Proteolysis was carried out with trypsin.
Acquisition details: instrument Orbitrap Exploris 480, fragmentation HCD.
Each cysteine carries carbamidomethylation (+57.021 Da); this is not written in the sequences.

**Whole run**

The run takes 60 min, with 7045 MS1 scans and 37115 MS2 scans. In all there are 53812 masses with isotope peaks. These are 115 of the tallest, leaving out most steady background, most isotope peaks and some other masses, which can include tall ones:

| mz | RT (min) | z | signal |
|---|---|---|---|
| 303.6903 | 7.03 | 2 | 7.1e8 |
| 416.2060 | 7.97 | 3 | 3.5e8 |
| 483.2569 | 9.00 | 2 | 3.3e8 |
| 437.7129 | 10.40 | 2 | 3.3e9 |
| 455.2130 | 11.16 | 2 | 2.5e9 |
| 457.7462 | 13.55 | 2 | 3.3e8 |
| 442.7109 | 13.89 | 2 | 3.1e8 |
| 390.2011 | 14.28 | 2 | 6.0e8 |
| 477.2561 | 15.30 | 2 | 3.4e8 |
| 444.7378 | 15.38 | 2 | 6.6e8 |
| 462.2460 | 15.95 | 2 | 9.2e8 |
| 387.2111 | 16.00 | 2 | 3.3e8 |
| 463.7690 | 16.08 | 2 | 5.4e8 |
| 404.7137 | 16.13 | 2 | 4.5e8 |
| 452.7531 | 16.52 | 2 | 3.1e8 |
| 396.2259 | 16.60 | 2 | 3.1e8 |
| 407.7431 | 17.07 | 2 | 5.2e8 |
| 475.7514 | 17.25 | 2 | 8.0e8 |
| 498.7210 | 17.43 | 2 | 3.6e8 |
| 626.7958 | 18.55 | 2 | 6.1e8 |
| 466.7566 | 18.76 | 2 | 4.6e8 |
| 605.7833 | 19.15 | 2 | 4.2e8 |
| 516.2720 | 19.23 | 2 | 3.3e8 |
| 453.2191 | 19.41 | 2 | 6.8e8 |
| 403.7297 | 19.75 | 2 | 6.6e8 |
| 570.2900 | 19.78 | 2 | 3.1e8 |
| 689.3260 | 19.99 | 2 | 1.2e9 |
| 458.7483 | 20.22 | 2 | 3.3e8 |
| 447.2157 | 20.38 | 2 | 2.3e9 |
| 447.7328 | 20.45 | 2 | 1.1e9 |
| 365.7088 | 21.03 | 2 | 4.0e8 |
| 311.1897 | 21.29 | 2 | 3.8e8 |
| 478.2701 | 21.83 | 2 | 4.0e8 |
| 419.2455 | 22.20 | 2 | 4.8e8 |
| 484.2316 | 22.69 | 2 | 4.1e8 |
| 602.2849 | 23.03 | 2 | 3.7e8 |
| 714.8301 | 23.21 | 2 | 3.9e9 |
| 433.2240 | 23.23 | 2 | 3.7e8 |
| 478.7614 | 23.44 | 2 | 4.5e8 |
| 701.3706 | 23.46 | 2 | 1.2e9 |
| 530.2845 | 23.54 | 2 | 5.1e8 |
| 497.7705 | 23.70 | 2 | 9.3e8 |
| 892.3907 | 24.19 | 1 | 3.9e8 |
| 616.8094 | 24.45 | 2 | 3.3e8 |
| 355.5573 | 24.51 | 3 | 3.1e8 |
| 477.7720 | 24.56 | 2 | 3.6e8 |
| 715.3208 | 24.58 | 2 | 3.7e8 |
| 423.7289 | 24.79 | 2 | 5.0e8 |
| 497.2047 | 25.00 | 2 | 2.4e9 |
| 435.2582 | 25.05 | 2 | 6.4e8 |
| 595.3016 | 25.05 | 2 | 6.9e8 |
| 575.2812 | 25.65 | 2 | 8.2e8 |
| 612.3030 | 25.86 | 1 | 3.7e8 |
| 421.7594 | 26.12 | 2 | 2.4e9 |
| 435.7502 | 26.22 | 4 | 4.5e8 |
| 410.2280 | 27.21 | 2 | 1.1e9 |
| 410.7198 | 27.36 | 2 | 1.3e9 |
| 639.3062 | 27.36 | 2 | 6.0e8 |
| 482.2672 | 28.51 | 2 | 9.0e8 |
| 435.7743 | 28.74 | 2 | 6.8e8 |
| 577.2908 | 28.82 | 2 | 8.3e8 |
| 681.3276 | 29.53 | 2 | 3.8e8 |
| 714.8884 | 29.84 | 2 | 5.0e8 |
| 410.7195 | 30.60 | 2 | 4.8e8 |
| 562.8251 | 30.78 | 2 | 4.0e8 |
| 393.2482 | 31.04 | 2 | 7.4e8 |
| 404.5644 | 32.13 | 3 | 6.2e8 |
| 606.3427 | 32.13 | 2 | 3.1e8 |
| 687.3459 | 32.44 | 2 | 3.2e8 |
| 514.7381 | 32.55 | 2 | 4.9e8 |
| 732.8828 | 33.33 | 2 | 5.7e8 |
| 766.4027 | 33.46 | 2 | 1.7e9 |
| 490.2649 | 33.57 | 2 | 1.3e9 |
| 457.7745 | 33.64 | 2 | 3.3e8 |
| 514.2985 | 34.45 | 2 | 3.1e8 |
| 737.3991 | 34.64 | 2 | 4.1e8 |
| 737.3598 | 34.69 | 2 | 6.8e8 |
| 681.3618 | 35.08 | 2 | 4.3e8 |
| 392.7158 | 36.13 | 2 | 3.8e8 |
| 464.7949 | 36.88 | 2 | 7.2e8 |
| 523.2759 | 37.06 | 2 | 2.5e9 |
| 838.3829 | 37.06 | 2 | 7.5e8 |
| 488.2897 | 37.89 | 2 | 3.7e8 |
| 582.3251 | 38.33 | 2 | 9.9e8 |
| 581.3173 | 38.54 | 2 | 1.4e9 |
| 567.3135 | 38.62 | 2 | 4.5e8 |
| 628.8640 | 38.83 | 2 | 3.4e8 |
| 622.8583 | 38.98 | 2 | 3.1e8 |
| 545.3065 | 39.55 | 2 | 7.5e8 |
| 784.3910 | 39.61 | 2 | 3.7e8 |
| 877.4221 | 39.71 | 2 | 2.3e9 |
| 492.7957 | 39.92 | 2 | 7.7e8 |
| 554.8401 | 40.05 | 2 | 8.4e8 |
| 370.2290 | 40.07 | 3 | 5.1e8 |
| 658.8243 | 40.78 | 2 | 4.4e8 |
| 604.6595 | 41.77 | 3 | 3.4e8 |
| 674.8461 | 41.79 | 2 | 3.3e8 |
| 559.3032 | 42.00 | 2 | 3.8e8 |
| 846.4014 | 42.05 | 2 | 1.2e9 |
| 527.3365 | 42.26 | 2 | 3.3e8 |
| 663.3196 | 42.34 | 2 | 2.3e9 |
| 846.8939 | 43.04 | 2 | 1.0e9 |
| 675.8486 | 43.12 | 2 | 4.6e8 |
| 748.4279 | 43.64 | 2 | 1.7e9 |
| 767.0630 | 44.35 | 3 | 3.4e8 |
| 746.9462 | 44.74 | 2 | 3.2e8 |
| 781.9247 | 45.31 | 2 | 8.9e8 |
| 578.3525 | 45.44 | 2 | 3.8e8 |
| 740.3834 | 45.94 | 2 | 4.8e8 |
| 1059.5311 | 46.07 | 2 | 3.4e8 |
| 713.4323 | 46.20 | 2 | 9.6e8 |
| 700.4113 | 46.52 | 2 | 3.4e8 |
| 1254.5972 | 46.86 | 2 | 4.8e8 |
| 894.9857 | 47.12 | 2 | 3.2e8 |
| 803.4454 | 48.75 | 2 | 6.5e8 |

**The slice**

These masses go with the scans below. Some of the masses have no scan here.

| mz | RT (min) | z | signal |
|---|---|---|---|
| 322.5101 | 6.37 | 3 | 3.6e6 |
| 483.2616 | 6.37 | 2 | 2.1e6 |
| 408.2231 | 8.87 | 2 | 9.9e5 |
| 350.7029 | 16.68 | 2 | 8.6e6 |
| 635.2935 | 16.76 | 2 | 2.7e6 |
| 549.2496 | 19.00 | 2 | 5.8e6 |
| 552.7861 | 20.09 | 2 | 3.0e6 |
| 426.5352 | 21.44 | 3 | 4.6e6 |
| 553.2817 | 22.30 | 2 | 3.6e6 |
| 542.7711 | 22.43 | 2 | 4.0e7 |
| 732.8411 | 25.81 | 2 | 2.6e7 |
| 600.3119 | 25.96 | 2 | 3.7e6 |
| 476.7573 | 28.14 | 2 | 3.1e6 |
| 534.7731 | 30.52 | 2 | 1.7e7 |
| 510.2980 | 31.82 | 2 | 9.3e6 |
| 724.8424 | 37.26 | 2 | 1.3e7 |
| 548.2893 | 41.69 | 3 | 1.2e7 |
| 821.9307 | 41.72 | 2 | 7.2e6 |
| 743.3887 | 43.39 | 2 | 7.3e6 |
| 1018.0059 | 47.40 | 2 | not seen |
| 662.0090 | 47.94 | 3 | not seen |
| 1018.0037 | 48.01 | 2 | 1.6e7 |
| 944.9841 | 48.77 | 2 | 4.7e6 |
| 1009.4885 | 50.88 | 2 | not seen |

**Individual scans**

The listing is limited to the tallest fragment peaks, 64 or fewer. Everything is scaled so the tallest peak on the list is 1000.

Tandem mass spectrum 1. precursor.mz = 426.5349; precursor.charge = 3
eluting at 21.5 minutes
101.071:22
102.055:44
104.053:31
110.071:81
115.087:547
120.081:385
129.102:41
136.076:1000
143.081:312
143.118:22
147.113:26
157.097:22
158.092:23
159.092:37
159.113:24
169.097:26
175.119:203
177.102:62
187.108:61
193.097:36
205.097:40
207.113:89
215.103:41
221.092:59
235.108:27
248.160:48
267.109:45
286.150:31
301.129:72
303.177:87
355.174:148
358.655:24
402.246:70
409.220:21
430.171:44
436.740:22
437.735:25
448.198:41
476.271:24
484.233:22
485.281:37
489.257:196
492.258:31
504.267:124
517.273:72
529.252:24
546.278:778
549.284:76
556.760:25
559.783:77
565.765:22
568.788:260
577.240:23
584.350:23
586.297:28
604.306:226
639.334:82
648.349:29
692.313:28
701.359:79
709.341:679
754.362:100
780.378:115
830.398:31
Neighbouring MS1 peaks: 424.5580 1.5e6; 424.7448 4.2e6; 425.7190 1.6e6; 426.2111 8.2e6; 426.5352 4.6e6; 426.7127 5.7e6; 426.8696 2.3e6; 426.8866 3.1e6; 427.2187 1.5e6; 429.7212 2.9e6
Candidates, best first:
#1 FYHEPSDNLR: 99%
Peak labels: y(1) at 175.119, y(3) at 402.246, y(4) at 517.273, y(5) at 604.306, y(6) at 701.359, y(7) at 830.398, y(8)²⁺ at 484.233, y(9)²⁺ at 565.765, b(3) at 448.198, b(4) at 577.240, y(1)-NH3 at 158.092, y(5)-H2O at 586.297, y(9)-H2O²⁺ at 556.760, int(YHE) at 430.171, Imm-E at 102.055, Imm-H at 110.071, Imm-F at 120.081, Imm-Y at 136.076

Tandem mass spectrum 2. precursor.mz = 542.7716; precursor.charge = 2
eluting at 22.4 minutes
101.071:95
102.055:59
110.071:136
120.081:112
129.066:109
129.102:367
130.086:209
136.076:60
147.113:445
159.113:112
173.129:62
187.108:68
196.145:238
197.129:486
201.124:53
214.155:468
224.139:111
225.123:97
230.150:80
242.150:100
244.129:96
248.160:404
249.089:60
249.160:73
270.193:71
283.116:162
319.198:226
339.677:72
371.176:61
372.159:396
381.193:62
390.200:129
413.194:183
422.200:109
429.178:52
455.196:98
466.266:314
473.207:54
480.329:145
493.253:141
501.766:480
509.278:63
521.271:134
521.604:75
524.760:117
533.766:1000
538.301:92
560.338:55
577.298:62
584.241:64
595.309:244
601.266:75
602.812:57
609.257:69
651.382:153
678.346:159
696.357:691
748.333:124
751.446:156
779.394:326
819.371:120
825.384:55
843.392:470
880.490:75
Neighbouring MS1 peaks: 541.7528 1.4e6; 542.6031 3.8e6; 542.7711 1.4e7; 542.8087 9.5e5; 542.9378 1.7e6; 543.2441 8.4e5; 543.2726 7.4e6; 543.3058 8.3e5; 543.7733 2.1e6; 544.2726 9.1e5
Candidates, best first:
#1 QIM[Oxidation]TEFATK: 99%
Peak labels: y(1) at 147.113, y(2) at 248.160, y(3) at 319.198, y(4) at 466.266, y(5) at 595.309, y(6) at 696.357, y(7) at 843.392, y(7)²⁺ at 422.200, b(2) at 242.150, y(1)-H2O at 129.102, y(1)-NH3 at 130.086, y(2)-H2O at 230.150, y(5)-H2O at 577.298, y(6)-H2O at 678.346, y(6)-H2O²⁺ at 339.677, y(7)-CH4SO at 779.394, y(7)-H2O at 825.384, y(7)-CH4SO²⁺ at 390.200, y(7)-H2O²⁺ at 413.194, b(2)-H2O at 224.139, b(2)-NH3 at 225.123, b(3)-H2O at 371.176, b(3)-NH3 at 372.159, b(4)-NH3 at 473.207, b(5)-H2O at 601.266, b(6)-H2O at 748.333, b(7)-H2O at 819.371, a(1) at 101.071, a(2) at 214.155, precursor-H2O²⁺ at 533.766, int(M[Oxidation]T) at 249.089, Imm-E at 102.055, Imm-F at 120.081
Likely interfering peptide: RIPIVGDEHADM[Oxidation]EK/3 at m/z 542.60, with b(2) at 270.193, b(4) at 480.329, y(5) at 609.257, b(7) at 751.446, b(8) at 880.490

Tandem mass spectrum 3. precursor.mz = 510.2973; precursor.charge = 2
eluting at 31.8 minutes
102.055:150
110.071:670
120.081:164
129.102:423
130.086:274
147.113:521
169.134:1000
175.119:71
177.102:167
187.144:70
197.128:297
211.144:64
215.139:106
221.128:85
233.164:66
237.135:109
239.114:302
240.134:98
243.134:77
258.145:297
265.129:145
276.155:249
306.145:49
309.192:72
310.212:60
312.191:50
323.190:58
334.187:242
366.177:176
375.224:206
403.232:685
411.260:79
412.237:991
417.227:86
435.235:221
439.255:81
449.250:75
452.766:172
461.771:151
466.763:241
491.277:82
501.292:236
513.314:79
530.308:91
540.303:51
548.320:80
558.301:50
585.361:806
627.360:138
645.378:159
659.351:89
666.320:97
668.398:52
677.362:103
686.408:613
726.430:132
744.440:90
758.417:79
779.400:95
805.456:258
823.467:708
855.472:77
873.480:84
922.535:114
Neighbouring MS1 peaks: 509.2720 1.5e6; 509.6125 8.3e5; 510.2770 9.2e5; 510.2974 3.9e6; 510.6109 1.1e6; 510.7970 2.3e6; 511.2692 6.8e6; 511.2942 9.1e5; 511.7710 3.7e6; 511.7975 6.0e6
Candidates, best first:
#1 PVHTPIVEK: 99%
Peak labels: y(1) at 147.113, y(2) at 276.155, y(3) at 375.224, y(5) at 585.361, y(6) at 686.408, y(7) at 823.467, y(7)²⁺ at 412.237, y(8) at 922.535, y(8)²⁺ at 461.771, b(2) at 197.128, b(3) at 334.187, b(4) at 435.235, b(6) at 645.378, b(6)²⁺ at 323.190, b(7) at 744.440, b(8) at 873.480, y(1)-H2O at 129.102, y(1)-NH3 at 130.086, y(2)-H2O at 258.145, y(6)-H2O at 668.398, y(7)-H2O at 805.456, y(7)-H2O²⁺ at 403.232, y(8)-H2O²⁺ at 452.766, b(4)-H2O at 417.227, b(6)-H2O at 627.360, b(7)-H2O at 726.430, b(8)-H2O at 855.472, a(2) at 169.134, precursor-H2O²⁺ at 501.292, int(PI) at 211.144, int(VH) at 237.135, int(HT) at 239.114, int(PIV) at 310.212, int(TPI) at 312.191, int(TPIV) at 411.260, int(PIVE) at 439.255, int(HTPI) at 449.250, Imm-E at 102.055, Imm-H at 110.071

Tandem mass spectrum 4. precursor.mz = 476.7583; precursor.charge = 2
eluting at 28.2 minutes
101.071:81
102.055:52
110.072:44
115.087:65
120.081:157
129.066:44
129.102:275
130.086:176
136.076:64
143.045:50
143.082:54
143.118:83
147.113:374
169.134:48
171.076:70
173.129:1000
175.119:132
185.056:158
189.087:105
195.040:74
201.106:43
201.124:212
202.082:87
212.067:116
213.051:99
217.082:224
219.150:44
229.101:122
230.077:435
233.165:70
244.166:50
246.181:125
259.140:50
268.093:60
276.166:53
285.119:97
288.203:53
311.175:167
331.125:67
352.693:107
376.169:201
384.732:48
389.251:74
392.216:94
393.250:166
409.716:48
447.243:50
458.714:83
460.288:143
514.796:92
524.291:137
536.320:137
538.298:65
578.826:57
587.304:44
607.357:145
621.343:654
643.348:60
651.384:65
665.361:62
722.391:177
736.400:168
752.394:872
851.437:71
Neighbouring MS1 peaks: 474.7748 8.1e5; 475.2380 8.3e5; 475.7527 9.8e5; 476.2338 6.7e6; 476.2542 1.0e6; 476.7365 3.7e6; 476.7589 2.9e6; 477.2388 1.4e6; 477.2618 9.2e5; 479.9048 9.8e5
Candidates, best first:
#1 TVSEFITR: 99%
Peak labels: y(1) at 175.119, y(2) at 276.166, y(3) at 389.251, y(4) at 536.320, y(5) at 665.361, y(6) at 752.394, b(2) at 201.124, y(2)-NH3 at 259.140, a(2) at 173.129, Imm-E at 102.055, Imm-F at 120.081

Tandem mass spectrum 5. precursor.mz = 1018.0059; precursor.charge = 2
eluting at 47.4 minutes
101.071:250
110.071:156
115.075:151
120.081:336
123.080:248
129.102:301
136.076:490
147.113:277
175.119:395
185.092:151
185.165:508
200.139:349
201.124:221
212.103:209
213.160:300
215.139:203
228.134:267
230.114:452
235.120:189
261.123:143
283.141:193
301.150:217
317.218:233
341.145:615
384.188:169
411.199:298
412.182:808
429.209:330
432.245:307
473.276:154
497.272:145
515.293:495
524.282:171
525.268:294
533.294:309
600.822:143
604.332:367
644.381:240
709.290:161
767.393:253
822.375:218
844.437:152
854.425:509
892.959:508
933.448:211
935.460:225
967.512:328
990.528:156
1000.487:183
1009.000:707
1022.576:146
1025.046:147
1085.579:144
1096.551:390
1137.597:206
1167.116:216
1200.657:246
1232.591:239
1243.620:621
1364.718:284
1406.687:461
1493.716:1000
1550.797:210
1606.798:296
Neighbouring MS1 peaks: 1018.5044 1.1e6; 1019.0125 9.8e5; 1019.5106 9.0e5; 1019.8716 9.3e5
Candidates, best first:
#1 QTAGAISYFELSYATDGIK: 99%
Peak labels: y(1) at 147.113, y(3) at 317.218, y(4) at 432.245, y(5) at 533.294, y(6) at 604.332, y(7) at 767.393, y(8) at 854.425, y(9) at 967.512, y(10) at 1096.551, y(11) at 1243.620, y(12) at 1406.687, y(13) at 1493.716, y(14) at 1606.798, b(2) at 230.114, b(3) at 301.150, b(5) at 429.209, y(1)-H2O at 129.102, b(2)-H2O at 212.103, b(3)-H2O at 283.141, b(4)-NH3 at 341.145, b(5)-H2O at 411.199, b(5)-NH3 at 412.182, b(6)-H2O at 524.282, b(6)-NH3 at 525.268, a(1) at 101.071, precursor-H2O²⁺ at 1009.000, int(IS) at 201.124, Imm-F at 120.081, Imm-Y at 136.076

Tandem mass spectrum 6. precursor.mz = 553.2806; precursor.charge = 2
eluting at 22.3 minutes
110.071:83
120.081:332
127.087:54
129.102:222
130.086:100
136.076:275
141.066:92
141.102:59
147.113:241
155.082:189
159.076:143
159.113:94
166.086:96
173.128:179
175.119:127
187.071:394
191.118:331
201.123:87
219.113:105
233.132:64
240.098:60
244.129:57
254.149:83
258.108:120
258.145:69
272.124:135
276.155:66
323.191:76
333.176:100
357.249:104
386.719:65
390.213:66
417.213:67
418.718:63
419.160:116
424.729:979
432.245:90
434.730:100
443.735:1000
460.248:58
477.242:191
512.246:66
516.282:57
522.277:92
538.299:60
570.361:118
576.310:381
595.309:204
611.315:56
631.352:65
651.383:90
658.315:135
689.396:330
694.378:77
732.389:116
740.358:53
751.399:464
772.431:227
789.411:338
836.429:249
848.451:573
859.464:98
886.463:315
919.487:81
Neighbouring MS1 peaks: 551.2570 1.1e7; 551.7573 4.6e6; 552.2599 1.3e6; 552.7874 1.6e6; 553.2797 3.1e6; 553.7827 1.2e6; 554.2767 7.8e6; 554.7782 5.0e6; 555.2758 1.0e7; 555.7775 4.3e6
Candidates, best first:
#1 ADAPGVYVGEK: 99%
Peak labels: y(1) at 147.113, y(2) at 276.155, y(3) at 333.176, y(4) at 432.245, y(5) at 595.309, y(6) at 694.378, y(7) at 751.399, y(8) at 848.451, y(8)²⁺ at 424.729, y(9) at 919.487, y(9)²⁺ at 460.248, b(2) at 187.071, b(3) at 258.108, y(1)-H2O at 129.102, y(1)-NH3 at 130.086, y(2)-H2O at 258.145, b(3)-H2O at 240.098, a(2) at 159.076, int(PGV) at 254.149, int(PGVY) at 417.213, int(PGVYV) at 516.282, Imm-Y at 136.076

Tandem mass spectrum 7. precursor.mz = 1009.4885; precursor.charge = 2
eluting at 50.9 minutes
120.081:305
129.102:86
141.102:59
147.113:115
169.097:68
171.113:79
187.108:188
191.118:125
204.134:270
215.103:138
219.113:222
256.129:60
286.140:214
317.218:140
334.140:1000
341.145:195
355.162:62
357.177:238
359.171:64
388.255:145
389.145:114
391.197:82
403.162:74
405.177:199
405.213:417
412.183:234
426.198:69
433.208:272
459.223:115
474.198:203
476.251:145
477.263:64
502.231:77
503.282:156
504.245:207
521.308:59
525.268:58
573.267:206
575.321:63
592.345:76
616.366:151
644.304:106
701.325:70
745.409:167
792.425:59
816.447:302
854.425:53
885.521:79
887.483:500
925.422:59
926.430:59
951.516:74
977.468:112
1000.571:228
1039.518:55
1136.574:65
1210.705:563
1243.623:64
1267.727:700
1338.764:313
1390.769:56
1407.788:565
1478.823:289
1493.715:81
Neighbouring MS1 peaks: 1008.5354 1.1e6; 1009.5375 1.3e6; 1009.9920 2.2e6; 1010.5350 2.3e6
Relative to scan 5, this peptide measures about 17.03 Da lighter. Recurring here: scan 5's y(1), y(3), y(8), y(11) and y(13). Moved by the same mass: scan 5's b(5) to 412.183.
Candidates, best first:
#1 [Gln->pyro-Glu]-QTAGAISYFELSYATDGIK: 90%
Peak labels: y(1) at 147.113, y(3) at 317.218, y(8) at 854.425, y(11) at 1243.623, y(13) at 1493.715, b(4) at 341.145, b(5) at 412.183, b(6) at 525.268, y(1)-H2O at 129.102, a(3) at 256.129, Imm-F at 120.081

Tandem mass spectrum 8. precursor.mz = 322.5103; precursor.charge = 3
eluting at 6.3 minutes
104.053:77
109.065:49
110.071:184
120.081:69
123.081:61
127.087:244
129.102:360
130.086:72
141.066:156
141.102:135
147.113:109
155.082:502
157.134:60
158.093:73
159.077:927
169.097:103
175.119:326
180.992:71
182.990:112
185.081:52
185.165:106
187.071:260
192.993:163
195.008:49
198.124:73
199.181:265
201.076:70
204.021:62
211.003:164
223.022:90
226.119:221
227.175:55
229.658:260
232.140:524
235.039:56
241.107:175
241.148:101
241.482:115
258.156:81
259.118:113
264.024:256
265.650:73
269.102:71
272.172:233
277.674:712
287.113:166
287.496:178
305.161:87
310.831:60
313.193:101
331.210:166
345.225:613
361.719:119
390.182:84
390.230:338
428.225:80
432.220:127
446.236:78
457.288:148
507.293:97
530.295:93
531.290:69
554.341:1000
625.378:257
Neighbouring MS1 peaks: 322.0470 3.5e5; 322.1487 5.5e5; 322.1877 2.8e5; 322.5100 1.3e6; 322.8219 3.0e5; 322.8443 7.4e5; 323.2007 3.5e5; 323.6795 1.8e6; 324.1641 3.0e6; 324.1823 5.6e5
Candidates, best first:
#1 DAGPAPGKPR: 99%
Peak labels: y(1) at 175.119, y(2) at 272.172, y(4) at 457.288, y(5) at 554.341, y(5)²⁺ at 277.674, y(6) at 625.378, y(6)²⁺ at 313.193, y(7)²⁺ at 361.719, y(7)³⁺ at 241.482, y(8)²⁺ at 390.230, b(2) at 187.071, y(1)-NH3 at 158.093, a(2) at 159.077, int(AGP) at 226.119

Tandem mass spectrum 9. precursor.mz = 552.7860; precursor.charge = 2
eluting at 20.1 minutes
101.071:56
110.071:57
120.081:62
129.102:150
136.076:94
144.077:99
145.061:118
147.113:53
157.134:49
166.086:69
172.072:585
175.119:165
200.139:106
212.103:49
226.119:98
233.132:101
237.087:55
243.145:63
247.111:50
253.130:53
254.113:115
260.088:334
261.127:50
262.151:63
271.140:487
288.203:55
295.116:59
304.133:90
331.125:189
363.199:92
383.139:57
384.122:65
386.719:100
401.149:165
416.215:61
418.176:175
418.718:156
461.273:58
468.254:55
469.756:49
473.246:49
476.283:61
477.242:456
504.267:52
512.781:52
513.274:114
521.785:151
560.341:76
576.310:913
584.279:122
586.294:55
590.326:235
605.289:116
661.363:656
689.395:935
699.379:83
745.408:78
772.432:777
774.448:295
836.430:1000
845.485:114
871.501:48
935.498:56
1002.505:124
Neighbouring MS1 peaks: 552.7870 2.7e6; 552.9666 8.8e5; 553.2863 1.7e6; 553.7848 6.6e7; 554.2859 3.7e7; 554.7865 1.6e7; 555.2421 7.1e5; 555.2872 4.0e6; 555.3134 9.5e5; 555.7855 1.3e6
Candidates, best first:
#1 SGDALANSTIR: 99%
Peak labels: y(1) at 175.119, y(2) at 288.203, y(4) at 476.283, y(5) at 590.326, y(6) at 661.363, y(7) at 774.448, y(8) at 845.485, b(2) at 145.061, b(3) at 260.088, b(4) at 331.125

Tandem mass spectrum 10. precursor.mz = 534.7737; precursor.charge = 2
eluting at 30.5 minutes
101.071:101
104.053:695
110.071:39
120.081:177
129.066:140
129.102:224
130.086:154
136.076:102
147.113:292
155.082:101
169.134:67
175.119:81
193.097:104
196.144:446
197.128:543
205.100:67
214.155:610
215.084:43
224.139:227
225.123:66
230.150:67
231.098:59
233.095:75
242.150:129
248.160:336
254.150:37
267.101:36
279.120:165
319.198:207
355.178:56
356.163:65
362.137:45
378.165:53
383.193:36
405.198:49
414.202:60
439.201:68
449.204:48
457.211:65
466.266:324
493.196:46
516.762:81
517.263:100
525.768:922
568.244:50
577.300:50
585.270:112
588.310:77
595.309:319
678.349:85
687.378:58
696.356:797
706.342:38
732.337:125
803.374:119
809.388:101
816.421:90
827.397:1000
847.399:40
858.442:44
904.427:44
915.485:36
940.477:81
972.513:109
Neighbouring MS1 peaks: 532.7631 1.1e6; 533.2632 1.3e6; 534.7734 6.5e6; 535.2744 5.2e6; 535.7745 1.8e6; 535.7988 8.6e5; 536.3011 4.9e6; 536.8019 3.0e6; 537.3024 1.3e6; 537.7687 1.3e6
Compared with scan 2, the neutral mass is about 16.00 Da lighter. The peaks in common include that scan's b(2), y(1), y(2), y(3), y(4), y(5) and y(6). Shifted by that mass, divided by the ion's charge: that scan's y(7) to 827.397, y(7)²⁺ to 414.202.
Candidates, best first:
#1 QIMTEFATK: 99%
Peak labels: y(1) at 147.113, y(2) at 248.160, y(3) at 319.198, y(4) at 466.266, y(5) at 595.309, y(6) at 696.356, y(7) at 827.397, y(7)²⁺ at 414.202, y(8) at 940.477, b(2) at 242.150, y(1)-H2O at 129.102, y(1)-NH3 at 130.086, y(2)-H2O at 230.150, y(5)-H2O at 577.300, y(6)-H2O at 678.349, y(7)-H2O at 809.388, y(7)-H2O²⁺ at 405.198, b(2)-H2O at 224.139, b(2)-NH3 at 225.123, b(3)-H2O at 355.178, b(3)-NH3 at 356.163, b(4)-NH3 at 457.211, b(5)-H2O at 585.270, b(6)-H2O at 732.337, b(7)-H2O at 803.374, b(8)-H2O at 904.427, a(1) at 101.071, a(2) at 214.155, precursor-H2O²⁺ at 525.768, int(MT-CO) at 205.100, int(MT-H2O) at 215.084, int(TE) at 231.098, int(MT) at 233.095, int(MTE) at 362.137, int(TEF) at 378.165, int(TEFA) at 449.204, Imm-M at 104.053, Imm-F at 120.081

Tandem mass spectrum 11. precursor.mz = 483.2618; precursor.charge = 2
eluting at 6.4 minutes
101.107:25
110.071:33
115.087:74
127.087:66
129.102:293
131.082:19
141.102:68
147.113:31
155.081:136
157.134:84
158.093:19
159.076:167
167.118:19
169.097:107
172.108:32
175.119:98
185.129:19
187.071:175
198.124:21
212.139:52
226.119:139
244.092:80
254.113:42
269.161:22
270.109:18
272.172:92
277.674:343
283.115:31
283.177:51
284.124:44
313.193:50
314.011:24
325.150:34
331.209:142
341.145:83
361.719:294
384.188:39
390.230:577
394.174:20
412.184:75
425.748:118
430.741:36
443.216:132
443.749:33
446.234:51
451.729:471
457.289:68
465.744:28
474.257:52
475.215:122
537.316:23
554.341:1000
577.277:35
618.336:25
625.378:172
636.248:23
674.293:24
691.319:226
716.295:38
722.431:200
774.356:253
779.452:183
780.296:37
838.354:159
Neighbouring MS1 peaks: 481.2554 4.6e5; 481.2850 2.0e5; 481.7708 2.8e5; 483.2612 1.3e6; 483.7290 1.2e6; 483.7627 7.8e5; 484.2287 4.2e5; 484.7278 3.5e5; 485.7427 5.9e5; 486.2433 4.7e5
Same neutral mass as scan 8, in a different charge state and at about the same time. Recurring here: scan 8's y(2), y(4), y(5), y(5)²⁺, y(6), y(6)²⁺, y(7)²⁺ and y(8)²⁺.
Candidates, best first:
#1 DAGPAPGKPR: 99%
Peak labels: y(1) at 175.119, y(2) at 272.172, y(4) at 457.289, y(5) at 554.341, y(5)²⁺ at 277.674, y(6) at 625.378, y(6)²⁺ at 313.193, y(7) at 722.431, y(7)²⁺ at 361.719, y(8) at 779.452, y(8)²⁺ at 390.230, y(9)²⁺ at 425.748, b(2) at 187.071, b(3) at 244.092, b(4) at 341.145, b(5) at 412.184, y(1)-NH3 at 158.093, y(5)-NH3 at 537.316, y(5)-NH3²⁺ at 269.161, b(5)-H2O at 394.174, a(2) at 159.076, a(5) at 384.188, precursor-H2O²⁺ at 474.257, int(GP-CO) at 127.087, int(PA-CO) at 141.102, int(GP) at 155.081, int(PA) at 169.097, int(AGP) at 226.119, int(PGK) at 283.177, Imm-K at 101.107

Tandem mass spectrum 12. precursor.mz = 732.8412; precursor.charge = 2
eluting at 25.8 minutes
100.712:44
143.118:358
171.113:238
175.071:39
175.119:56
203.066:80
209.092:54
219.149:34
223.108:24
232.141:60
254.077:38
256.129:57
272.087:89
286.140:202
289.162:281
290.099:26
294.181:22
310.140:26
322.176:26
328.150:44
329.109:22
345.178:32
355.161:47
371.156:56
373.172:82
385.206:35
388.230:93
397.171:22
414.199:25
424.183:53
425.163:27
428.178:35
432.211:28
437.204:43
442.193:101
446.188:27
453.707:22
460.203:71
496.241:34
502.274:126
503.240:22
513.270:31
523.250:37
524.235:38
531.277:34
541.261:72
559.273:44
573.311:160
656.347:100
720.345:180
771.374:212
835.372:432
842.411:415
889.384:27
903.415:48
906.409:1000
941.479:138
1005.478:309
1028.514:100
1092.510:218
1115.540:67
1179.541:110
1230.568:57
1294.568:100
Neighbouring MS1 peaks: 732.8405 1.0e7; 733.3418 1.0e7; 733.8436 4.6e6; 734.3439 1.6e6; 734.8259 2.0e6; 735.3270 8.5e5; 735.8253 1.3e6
Candidates, best first:
#1 GLDSSVADM[Oxidation]ANVGGR: 99%
Peak labels: y(1) at 175.119, y(2) at 232.141, y(3) at 289.162, y(4) at 388.230, y(5) at 502.274, y(6) at 573.311, y(7) at 720.345, y(8) at 835.372, y(9) at 906.409, y(9)²⁺ at 453.707, y(10) at 1005.478, y(10)²⁺ at 503.240, y(11) at 1092.510, y(12) at 1179.541, y(13) at 1294.568, b(2) at 171.113, b(3) at 286.140, b(4) at 373.172, b(5) at 460.203, b(6) at 559.273, y(7)-CH4SO at 656.347, y(8)-CH4SO at 771.374, y(9)-CH4SO at 842.411, y(9)-NH3 at 889.384, y(10)-CH4SO at 941.479, y(11)-CH4SO at 1028.514, y(12)-CH4SO at 1115.540, y(13)-CH4SO at 1230.568, b(4)-H2O at 355.161, b(5)-H2O at 442.193, b(6)-H2O at 541.261, a(2) at 143.118, a(4) at 345.178, a(5) at 432.211, a(6) at 531.277, int(SS) at 175.071, int(DS) at 203.066, int(DSS-H2O) at 272.087, int(DSS) at 290.099

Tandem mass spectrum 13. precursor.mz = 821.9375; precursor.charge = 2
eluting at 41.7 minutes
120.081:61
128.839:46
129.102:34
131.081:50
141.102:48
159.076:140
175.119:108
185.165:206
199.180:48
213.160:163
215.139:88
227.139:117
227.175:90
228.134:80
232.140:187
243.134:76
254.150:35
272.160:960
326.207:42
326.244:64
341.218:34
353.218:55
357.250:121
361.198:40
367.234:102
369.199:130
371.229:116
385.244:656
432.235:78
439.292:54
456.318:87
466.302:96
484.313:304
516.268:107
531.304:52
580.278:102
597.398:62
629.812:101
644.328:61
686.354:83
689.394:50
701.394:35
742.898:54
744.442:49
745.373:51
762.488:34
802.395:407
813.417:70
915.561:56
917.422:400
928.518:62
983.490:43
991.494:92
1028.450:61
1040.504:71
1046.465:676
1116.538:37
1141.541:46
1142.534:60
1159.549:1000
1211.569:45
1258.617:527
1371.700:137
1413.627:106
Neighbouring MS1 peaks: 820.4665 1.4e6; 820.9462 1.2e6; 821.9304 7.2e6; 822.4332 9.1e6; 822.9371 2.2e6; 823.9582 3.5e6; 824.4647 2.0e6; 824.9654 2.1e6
Candidates, best first:
#1 SALLVLEDGTQFHGR: 90%
Peak labels: y(1) at 175.119, y(2) at 232.140, y(3) at 369.199, y(4) at 516.268, y(5) at 644.328, y(6) at 745.373, y(7) at 802.395, y(8) at 917.422, y(9) at 1046.465, y(10) at 1159.549, y(10)²⁺ at 580.278, y(11) at 1258.617, y(11)²⁺ at 629.812, y(12) at 1371.700, y(12)²⁺ at 686.354, y(13)²⁺ at 742.898, b(2) at 159.076, b(3) at 272.160, b(4) at 385.244, b(5) at 484.313, b(6) at 597.398, y(9)-H2O at 1028.450, y(10)-H2O at 1141.541, b(3)-H2O at 254.150, b(4)-H2O at 367.234, b(5)-H2O at 466.302, a(2) at 131.081, a(4) at 357.250, a(5) at 456.318, precursor-NH3²⁺ at 813.417, int(LV-CO) at 185.165, int(LL-CO) at 199.180, int(LV) at 213.160, int(LE-CO) at 215.139, int(LL) at 227.175, int(LE) at 243.134, int(LLV) at 326.244, Imm-F at 120.081

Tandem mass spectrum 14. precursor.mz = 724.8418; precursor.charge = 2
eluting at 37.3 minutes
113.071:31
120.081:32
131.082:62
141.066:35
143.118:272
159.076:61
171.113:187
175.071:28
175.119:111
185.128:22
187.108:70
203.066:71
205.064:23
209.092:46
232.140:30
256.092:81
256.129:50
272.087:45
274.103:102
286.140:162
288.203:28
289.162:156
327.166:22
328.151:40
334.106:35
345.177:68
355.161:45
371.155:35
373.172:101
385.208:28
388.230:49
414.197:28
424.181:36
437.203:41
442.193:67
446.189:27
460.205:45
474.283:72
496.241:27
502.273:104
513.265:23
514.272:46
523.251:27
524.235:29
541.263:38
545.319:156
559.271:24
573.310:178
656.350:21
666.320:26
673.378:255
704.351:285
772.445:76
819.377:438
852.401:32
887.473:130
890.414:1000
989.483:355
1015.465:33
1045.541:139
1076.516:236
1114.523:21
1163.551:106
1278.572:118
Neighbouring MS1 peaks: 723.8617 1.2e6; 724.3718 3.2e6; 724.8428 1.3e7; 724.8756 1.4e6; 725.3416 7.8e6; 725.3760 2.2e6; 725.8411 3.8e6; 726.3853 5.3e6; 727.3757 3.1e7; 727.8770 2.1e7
Against scan 12, this peptide measures about 16.00 Da lighter. The peaks in common include that scan's b(5), b(6), y(1), y(2), y(3), y(4), y(5) and y(6). Moved by the same mass: scan 12's y(7) to 704.351, y(8) to 819.377, y(9) to 890.414, y(10) to 989.483, y(11) to 1076.516.
Candidates, best first:
#1 GLDSSVADMANVGGR: 99%
Peak labels: y(1) at 175.119, y(2) at 232.140, y(3) at 289.162, y(4) at 388.230, y(5) at 502.273, y(6) at 573.310, y(7) at 704.351, y(8) at 819.377, y(9) at 890.414, y(10) at 989.483, y(11) at 1076.516, y(12) at 1163.551, y(13) at 1278.572, b(2) at 171.113, b(3) at 286.140, b(4) at 373.172, b(5) at 460.205, b(6) at 559.271, b(4)-H2O at 355.161, b(5)-H2O at 442.193, b(6)-H2O at 541.263, a(2) at 143.118, a(4) at 345.177, int(SS) at 175.071, int(SV) at 187.108, int(DS) at 203.066

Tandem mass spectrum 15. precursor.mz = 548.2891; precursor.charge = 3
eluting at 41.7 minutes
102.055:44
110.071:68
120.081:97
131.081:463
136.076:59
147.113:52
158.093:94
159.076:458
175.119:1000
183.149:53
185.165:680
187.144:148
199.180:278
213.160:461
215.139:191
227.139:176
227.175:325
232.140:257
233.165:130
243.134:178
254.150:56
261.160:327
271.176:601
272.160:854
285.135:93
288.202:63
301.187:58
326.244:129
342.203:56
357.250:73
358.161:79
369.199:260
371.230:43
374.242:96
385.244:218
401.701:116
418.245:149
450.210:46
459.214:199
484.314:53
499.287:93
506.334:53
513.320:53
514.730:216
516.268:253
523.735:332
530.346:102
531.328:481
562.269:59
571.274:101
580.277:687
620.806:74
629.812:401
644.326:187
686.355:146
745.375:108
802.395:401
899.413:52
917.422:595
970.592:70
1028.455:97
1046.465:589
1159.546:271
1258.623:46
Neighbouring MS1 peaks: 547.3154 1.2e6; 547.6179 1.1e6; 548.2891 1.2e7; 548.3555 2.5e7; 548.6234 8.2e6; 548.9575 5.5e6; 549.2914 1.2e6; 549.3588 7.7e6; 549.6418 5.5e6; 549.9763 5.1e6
Same neutral mass as scan 13, at another charge and at about the same time. The peaks in common include scan 13's y(7), y(8), y(9), y(10), y(10)²⁺, y(11), y(11)²⁺ and y(12)²⁺.
Candidates, best first:
#1 SALLVLEDGTQFHGR: 99%
Peak labels: y(1) at 175.119, y(2) at 232.140, y(3) at 369.199, y(4) at 516.268, y(5) at 644.326, y(6) at 745.375, y(7) at 802.395, y(7)²⁺ at 401.701, y(8) at 917.422, y(8)²⁺ at 459.214, y(9) at 1046.465, y(9)²⁺ at 523.735, y(10) at 1159.546, y(10)²⁺ at 580.277, y(11) at 1258.623, y(11)²⁺ at 629.812, y(12)²⁺ at 686.355, b(2) at 159.076, b(3) at 272.160, b(4) at 385.244, b(5) at 484.314, y(1)-NH3 at 158.093, y(8)-H2O at 899.413, y(8)-H2O²⁺ at 450.210, y(9)-H2O at 1028.455, y(9)-H2O²⁺ at 514.730, y(10)-H2O²⁺ at 571.274, y(11)-H2O²⁺ at 620.806, b(3)-H2O at 254.150, a(2) at 131.081, a(4) at 357.250, int(LV-CO) at 185.165, int(LL-CO) at 199.180, int(LV) at 213.160, int(LE-CO) at 215.139, int(LL) at 227.175, int(LE) at 243.134, int(FH) at 285.135, int(LLV) at 326.244, int(VLE) at 342.203, int(LED) at 358.161, Imm-E at 102.055, Imm-H at 110.071, Imm-F at 120.081

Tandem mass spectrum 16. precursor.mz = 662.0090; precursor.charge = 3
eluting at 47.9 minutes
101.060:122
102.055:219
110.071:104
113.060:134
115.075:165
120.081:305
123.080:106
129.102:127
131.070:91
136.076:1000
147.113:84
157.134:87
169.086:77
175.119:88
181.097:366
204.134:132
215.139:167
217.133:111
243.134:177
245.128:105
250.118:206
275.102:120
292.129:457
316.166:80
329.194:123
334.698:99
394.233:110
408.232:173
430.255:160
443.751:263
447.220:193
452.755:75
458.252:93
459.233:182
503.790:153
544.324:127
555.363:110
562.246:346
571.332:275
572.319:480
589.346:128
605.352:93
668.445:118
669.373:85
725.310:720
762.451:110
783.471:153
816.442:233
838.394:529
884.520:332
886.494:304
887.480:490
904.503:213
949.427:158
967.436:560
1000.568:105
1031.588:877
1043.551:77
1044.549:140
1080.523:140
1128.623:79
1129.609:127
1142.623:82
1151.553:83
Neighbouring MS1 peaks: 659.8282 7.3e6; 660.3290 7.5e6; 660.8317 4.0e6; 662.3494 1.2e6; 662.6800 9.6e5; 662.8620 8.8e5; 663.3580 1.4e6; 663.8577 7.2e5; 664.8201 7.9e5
Candidates, best first:
#1 QPLHIPFAIELYDNEGK: 99%
Peak labels: y(1) at 147.113, y(2) at 204.134, y(4) at 447.220, y(5) at 562.246, y(6) at 725.310, y(7) at 838.394, y(8) at 967.436, y(9) at 1080.523, y(10) at 1151.553, b(5) at 589.346, b(8) at 904.503, b(8)²⁺ at 452.755, y(1)-H2O at 129.102, y(8)-H2O at 949.427, b(4)-H2O at 458.252, b(4)-NH3 at 459.233, b(5)-H2O at 571.332, b(5)-NH3 at 572.319, b(6)-NH3 at 669.373, b(6)-H2O²⁺ at 334.698, b(7)-NH3 at 816.442, b(7)-H2O²⁺ at 408.232, b(8)-H2O at 886.494, b(8)-NH3 at 887.480, b(8)-H2O²⁺ at 443.751, b(9)-NH3 at 1000.568, b(10)-H2O at 1128.623, b(10)-NH3 at 1129.609, int(IE-CO) at 215.139, int(PF-CO) at 217.133, int(IE) at 243.134, int(PF) at 245.128, int(PFA) at 316.166, Imm-E at 102.055, Imm-H at 110.071, Imm-F at 120.081, Imm-Y at 136.076

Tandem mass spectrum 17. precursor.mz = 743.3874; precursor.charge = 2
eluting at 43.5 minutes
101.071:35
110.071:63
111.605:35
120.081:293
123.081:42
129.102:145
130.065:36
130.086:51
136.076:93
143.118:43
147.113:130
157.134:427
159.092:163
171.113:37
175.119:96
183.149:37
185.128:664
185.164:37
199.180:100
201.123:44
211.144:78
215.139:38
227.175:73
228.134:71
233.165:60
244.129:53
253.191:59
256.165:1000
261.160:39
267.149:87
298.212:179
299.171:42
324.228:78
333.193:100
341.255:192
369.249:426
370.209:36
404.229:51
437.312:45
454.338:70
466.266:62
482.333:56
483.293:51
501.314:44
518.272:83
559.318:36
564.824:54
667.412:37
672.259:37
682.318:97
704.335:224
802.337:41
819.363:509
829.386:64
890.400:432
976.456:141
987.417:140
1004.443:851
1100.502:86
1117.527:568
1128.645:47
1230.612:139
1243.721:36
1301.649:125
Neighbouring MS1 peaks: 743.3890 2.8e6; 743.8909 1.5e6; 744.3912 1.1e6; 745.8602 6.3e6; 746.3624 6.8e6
Candidates, best first:
#1 ALALLNAN[Deamidated]GENAWK: 99%
Peak labels: y(1) at 147.113, y(2) at 333.193, y(3) at 404.229, y(4) at 518.272, y(6) at 704.335, y(7) at 819.363, y(8) at 890.400, y(9) at 1004.443, y(10) at 1117.527, y(11) at 1230.612, y(12) at 1301.649, b(2) at 185.128, b(3) at 256.165, b(4) at 369.249, b(5) at 482.333, b(7) at 667.412, y(1)-H2O at 129.102, y(1)-NH3 at 130.086, y(7)-NH3 at 802.337, y(9)-NH3 at 987.417, y(10)-NH3 at 1100.502, a(2) at 157.134, a(4) at 341.255, a(5) at 454.338, int(LL-CO) at 199.180, int(LL) at 227.175, int(LN) at 228.134, int(LAL) at 298.212, int(LNA) at 299.171, Imm-W at 159.092

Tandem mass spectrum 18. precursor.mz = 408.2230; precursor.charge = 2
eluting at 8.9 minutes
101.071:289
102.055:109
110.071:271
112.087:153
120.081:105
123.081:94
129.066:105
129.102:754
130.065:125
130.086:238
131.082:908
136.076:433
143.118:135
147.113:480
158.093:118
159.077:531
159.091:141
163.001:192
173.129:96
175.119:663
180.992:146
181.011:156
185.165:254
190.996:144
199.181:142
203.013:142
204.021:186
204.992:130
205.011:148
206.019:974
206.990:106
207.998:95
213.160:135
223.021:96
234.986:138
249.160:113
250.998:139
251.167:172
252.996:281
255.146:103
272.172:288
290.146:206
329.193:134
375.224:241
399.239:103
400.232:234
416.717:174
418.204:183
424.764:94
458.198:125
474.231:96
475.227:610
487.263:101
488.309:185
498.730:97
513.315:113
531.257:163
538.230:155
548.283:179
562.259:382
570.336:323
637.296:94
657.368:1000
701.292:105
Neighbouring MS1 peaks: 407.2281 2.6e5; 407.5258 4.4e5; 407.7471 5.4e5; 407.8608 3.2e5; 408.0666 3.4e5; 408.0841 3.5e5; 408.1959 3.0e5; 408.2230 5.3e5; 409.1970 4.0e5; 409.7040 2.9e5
Candidates, best first:
#1 SASGLQPR: 99%
Peak labels: y(1) at 175.119, y(2) at 272.172, y(3) at 400.232, y(4) at 513.315, y(5) at 570.336, y(6) at 657.368, b(2) at 159.077, y(1)-NH3 at 158.093, y(2)-NH3 at 255.146, a(2) at 131.082, Imm-Q at 101.071, Imm-R-NH3 at 112.087
Likely interfering peptide: KWTDQSGQDR/3 at m/z 407.53, with y(2) at 290.146, y(3) at 418.204, y(4) at 475.227, b(4) at 531.257, y(5) at 562.259

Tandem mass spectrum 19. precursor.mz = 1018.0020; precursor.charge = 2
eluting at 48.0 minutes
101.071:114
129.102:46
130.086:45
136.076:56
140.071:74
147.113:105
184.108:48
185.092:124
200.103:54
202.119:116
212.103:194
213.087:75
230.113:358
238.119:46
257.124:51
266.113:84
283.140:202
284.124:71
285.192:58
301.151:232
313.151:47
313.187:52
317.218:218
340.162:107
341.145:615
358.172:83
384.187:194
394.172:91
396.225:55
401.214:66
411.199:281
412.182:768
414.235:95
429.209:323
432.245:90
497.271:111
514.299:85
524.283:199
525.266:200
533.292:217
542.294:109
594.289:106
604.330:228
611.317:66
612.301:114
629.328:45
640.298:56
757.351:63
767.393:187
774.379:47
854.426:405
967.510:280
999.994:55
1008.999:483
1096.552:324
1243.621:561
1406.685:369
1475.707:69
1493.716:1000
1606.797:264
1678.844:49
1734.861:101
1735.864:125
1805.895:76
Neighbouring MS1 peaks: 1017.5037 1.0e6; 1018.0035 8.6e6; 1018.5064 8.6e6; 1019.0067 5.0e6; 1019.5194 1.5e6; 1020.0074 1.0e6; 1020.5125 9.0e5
The same precursor as scan 5. Recurring here: that scan's y(7), y(8), y(9), y(10), y(11), y(12), y(13) and y(14).
Candidates, best first:
#1 QTAGAISYFELSYATDGIK: 99%
Peak labels: y(1) at 147.113, y(3) at 317.218, y(4) at 432.245, y(5) at 533.292, y(6) at 604.330, y(7) at 767.393, y(8) at 854.426, y(9) at 967.510, y(10) at 1096.552, y(11) at 1243.621, y(12) at 1406.685, y(13) at 1493.716, y(14) at 1606.797, y(16) at 1734.861, y(17) at 1805.895, b(2) at 230.113, b(3) at 301.151, b(4) at 358.172, b(5) at 429.209, b(6) at 542.294, b(7) at 629.328, y(1)-H2O at 129.102, y(1)-NH3 at 130.086, y(4)-H2O at 414.235, y(13)-H2O at 1475.707, b(2)-H2O at 212.103, b(2)-NH3 at 213.087, b(3)-H2O at 283.140, b(3)-NH3 at 284.124, b(4)-H2O at 340.162, b(4)-NH3 at 341.145, b(5)-H2O at 411.199, b(5)-NH3 at 412.182, b(6)-H2O at 524.283, b(6)-NH3 at 525.266, b(7)-H2O at 611.317, b(7)-NH3 at 612.301, b(8)-H2O at 774.379, a(1) at 101.071, a(2) at 202.119, a(5) at 401.214, a(6) at 514.299, precursor-H2O²⁺ at 1008.999, int(AGA) at 200.103, int(AGAI) at 313.187, Imm-Y at 136.076, y(16)+i at 1735.864

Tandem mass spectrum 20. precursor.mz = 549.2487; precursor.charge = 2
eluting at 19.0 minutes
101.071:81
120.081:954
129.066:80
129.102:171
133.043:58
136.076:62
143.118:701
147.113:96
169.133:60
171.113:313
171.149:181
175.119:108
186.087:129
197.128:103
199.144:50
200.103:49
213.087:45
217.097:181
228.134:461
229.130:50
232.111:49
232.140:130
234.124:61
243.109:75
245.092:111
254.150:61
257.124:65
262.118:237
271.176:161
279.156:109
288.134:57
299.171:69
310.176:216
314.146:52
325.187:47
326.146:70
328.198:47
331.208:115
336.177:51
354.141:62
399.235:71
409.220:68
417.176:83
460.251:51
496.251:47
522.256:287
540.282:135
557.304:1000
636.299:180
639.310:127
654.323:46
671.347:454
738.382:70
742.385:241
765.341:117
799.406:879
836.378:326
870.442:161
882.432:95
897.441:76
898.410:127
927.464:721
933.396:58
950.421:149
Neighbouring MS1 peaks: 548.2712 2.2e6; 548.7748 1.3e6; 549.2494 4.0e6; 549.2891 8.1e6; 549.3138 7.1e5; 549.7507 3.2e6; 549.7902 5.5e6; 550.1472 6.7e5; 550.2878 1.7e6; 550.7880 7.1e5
Candidates, best first:
#1 FNAENPDYK: 99%
Peak labels: y(1) at 147.113, y(2) at 310.176, y(4) at 522.256, y(5) at 636.299, y(6) at 765.341, y(7) at 836.378, y(8) at 950.421, b(2) at 262.118, y(1)-H2O at 129.102, y(8)-NH3 at 933.396, b(2)-NH3 at 245.092, a(2) at 234.124, Imm-F at 120.081, Imm-Y at 136.076
Likely interfering peptide: GLGAGANPEVGR/2 at m/z 549.29, with b(2) at 171.113, y(1) at 175.119, b(3) at 228.134, y(2) at 232.140, b(4) at 299.171, y(3) at 331.208, y(4) at 460.251, y(5) at 557.304, y(6) at 671.347, y(7) at 742.385, y(8) at 799.406, y(9) at 870.442, y(10) at 927.464

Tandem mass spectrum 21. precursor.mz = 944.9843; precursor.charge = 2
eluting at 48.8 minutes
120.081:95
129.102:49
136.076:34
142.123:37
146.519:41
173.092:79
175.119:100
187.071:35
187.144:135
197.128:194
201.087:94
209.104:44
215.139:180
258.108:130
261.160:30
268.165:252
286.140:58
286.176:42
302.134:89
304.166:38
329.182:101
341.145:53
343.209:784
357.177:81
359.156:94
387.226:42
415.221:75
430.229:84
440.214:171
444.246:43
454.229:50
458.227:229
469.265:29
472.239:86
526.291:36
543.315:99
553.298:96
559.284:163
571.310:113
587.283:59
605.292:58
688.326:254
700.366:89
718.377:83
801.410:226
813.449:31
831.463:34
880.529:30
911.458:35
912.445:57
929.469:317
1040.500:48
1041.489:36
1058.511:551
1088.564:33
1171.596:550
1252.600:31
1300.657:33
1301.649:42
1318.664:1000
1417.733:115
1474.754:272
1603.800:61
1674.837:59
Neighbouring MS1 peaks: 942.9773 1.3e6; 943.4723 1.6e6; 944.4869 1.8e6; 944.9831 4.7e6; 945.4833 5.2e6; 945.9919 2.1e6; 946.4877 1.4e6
Candidates, best first:
#1 ITAEGVFLEQLETDPAR: 99%
Peak labels: y(1) at 175.119, y(3) at 343.209, y(5) at 559.284, y(6) at 688.326, y(7) at 801.410, y(8) at 929.469, y(9) at 1058.511, y(10) at 1171.596, y(11) at 1318.664, y(12) at 1417.733, y(13) at 1474.754, y(14) at 1603.800, y(15) at 1674.837, b(2) at 215.139, b(3) at 286.176, b(4) at 415.221, b(5) at 472.239, b(6) at 571.310, b(7) at 718.377, b(8) at 831.463, b(10) at 1088.564, y(8)-H2O at 911.458, y(8)-NH3 at 912.445, y(9)-H2O at 1040.500, y(9)-NH3 at 1041.489, y(11)-H2O at 1300.657, y(11)-NH3 at 1301.649, b(2)-H2O at 197.128, b(3)-H2O at 268.165, b(5)-H2O at 454.229, b(6)-H2O at 553.298, b(7)-H2O at 700.366, b(8)-H2O at 813.449, a(2) at 187.144, a(4) at 387.226, a(5) at 444.246, a(6) at 543.315, int(TA) at 173.092, int(EG) at 187.071, int(AE) at 201.087, int(EQ) at 258.108, int(FL) at 261.160, int(EGV) at 286.140, int(TAE) at 302.134, int(GVF) at 304.166, int(AEGV) at 357.177, int(TAEG) at 359.156, Imm-F at 120.081

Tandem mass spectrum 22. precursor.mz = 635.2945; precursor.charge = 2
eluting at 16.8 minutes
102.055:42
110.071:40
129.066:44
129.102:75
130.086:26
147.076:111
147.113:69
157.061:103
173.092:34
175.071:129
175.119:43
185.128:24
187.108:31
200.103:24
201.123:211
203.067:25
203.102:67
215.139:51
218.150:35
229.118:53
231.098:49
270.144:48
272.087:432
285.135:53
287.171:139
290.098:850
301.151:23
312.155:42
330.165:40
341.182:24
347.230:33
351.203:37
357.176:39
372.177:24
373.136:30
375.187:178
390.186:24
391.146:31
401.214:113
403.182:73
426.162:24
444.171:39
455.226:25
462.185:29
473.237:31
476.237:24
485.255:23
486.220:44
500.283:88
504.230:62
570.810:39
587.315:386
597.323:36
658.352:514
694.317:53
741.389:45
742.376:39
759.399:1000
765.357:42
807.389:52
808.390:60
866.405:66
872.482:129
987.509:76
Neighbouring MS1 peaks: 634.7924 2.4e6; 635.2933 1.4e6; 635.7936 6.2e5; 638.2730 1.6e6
Candidates, best first: no reliable match

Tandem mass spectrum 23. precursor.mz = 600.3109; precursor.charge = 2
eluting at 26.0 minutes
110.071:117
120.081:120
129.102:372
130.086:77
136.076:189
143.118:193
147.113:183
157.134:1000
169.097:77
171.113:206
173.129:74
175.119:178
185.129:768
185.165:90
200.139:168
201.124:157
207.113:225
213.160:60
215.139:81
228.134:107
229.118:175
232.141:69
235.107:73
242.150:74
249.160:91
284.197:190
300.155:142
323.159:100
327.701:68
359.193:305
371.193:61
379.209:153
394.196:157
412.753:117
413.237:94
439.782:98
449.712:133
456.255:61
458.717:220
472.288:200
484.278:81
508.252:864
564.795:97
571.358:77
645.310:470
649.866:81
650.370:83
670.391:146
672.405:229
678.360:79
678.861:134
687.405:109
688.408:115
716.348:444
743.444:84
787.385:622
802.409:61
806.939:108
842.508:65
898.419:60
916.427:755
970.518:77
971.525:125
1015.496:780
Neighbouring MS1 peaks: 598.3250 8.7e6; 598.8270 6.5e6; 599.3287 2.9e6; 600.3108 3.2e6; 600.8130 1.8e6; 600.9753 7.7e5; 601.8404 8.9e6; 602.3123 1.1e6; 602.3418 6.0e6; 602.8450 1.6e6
Candidates, best first:
#1 AIVEAAHEFGR: 99%
Peak labels: y(1) at 175.119, y(2) at 232.141, y(3) at 379.209, y(4) at 508.252, y(5) at 645.310, y(5)²⁺ at 323.159, y(6) at 716.348, y(7) at 787.385, y(7)²⁺ at 394.196, y(8) at 916.427, y(8)²⁺ at 458.717, y(9) at 1015.496, y(10)²⁺ at 564.795, b(2) at 185.129, b(3) at 284.197, b(4) at 413.237, b(5) at 484.278, y(8)-H2O at 898.419, y(8)-H2O²⁺ at 449.712, a(2) at 157.134, int(IV-CO) at 185.165, int(VE-CO) at 201.124, int(IV) at 213.160, int(VE) at 229.118, int(VEA) at 300.155, int(VEAA) at 371.193, Imm-H at 110.071, Imm-F at 120.081

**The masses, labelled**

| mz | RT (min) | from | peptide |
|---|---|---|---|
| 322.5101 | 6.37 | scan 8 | DAGPAPGKPR |
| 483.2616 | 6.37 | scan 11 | DAGPAPGKPR |
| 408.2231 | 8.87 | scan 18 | SASGLQPR |
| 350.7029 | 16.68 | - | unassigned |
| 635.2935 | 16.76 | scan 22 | unassigned |
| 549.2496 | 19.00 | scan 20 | FNAENPDYK |
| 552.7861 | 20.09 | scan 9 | SGDALANSTIR |
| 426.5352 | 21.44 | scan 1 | FYHEPSDNLR |
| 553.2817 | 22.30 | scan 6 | ADAPGVYVGEK |
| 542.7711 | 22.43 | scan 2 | QIM[Oxidation]TEFATK |
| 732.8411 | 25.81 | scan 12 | GLDSSVADM[Oxidation]ANVGGR |
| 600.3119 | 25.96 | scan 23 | AIVEAAHEFGR |
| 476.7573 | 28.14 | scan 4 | TVSEFITR |
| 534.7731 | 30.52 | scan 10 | QIMTEFATK |
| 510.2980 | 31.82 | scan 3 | PVHTPIVEK |
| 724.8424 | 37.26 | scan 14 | GLDSSVADMANVGGR |
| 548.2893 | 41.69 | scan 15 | SALLVLEDGTQFHGR |
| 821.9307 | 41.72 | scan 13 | SALLVLEDGTQFHGR |
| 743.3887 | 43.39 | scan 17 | ALALLNAN[Deamidated]GENAWK |
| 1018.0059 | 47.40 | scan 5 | QTAGAISYFELSYATDGIK |
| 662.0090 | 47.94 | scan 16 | QPLHIPFAIELYDNEGK |
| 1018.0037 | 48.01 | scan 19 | QTAGAISYFELSYATDGIK |
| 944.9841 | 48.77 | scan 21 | ITAEGVFLEQLETDPAR |
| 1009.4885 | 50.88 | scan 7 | [Gln->pyro-Glu]-QTAGAISYFELSYATDGIK |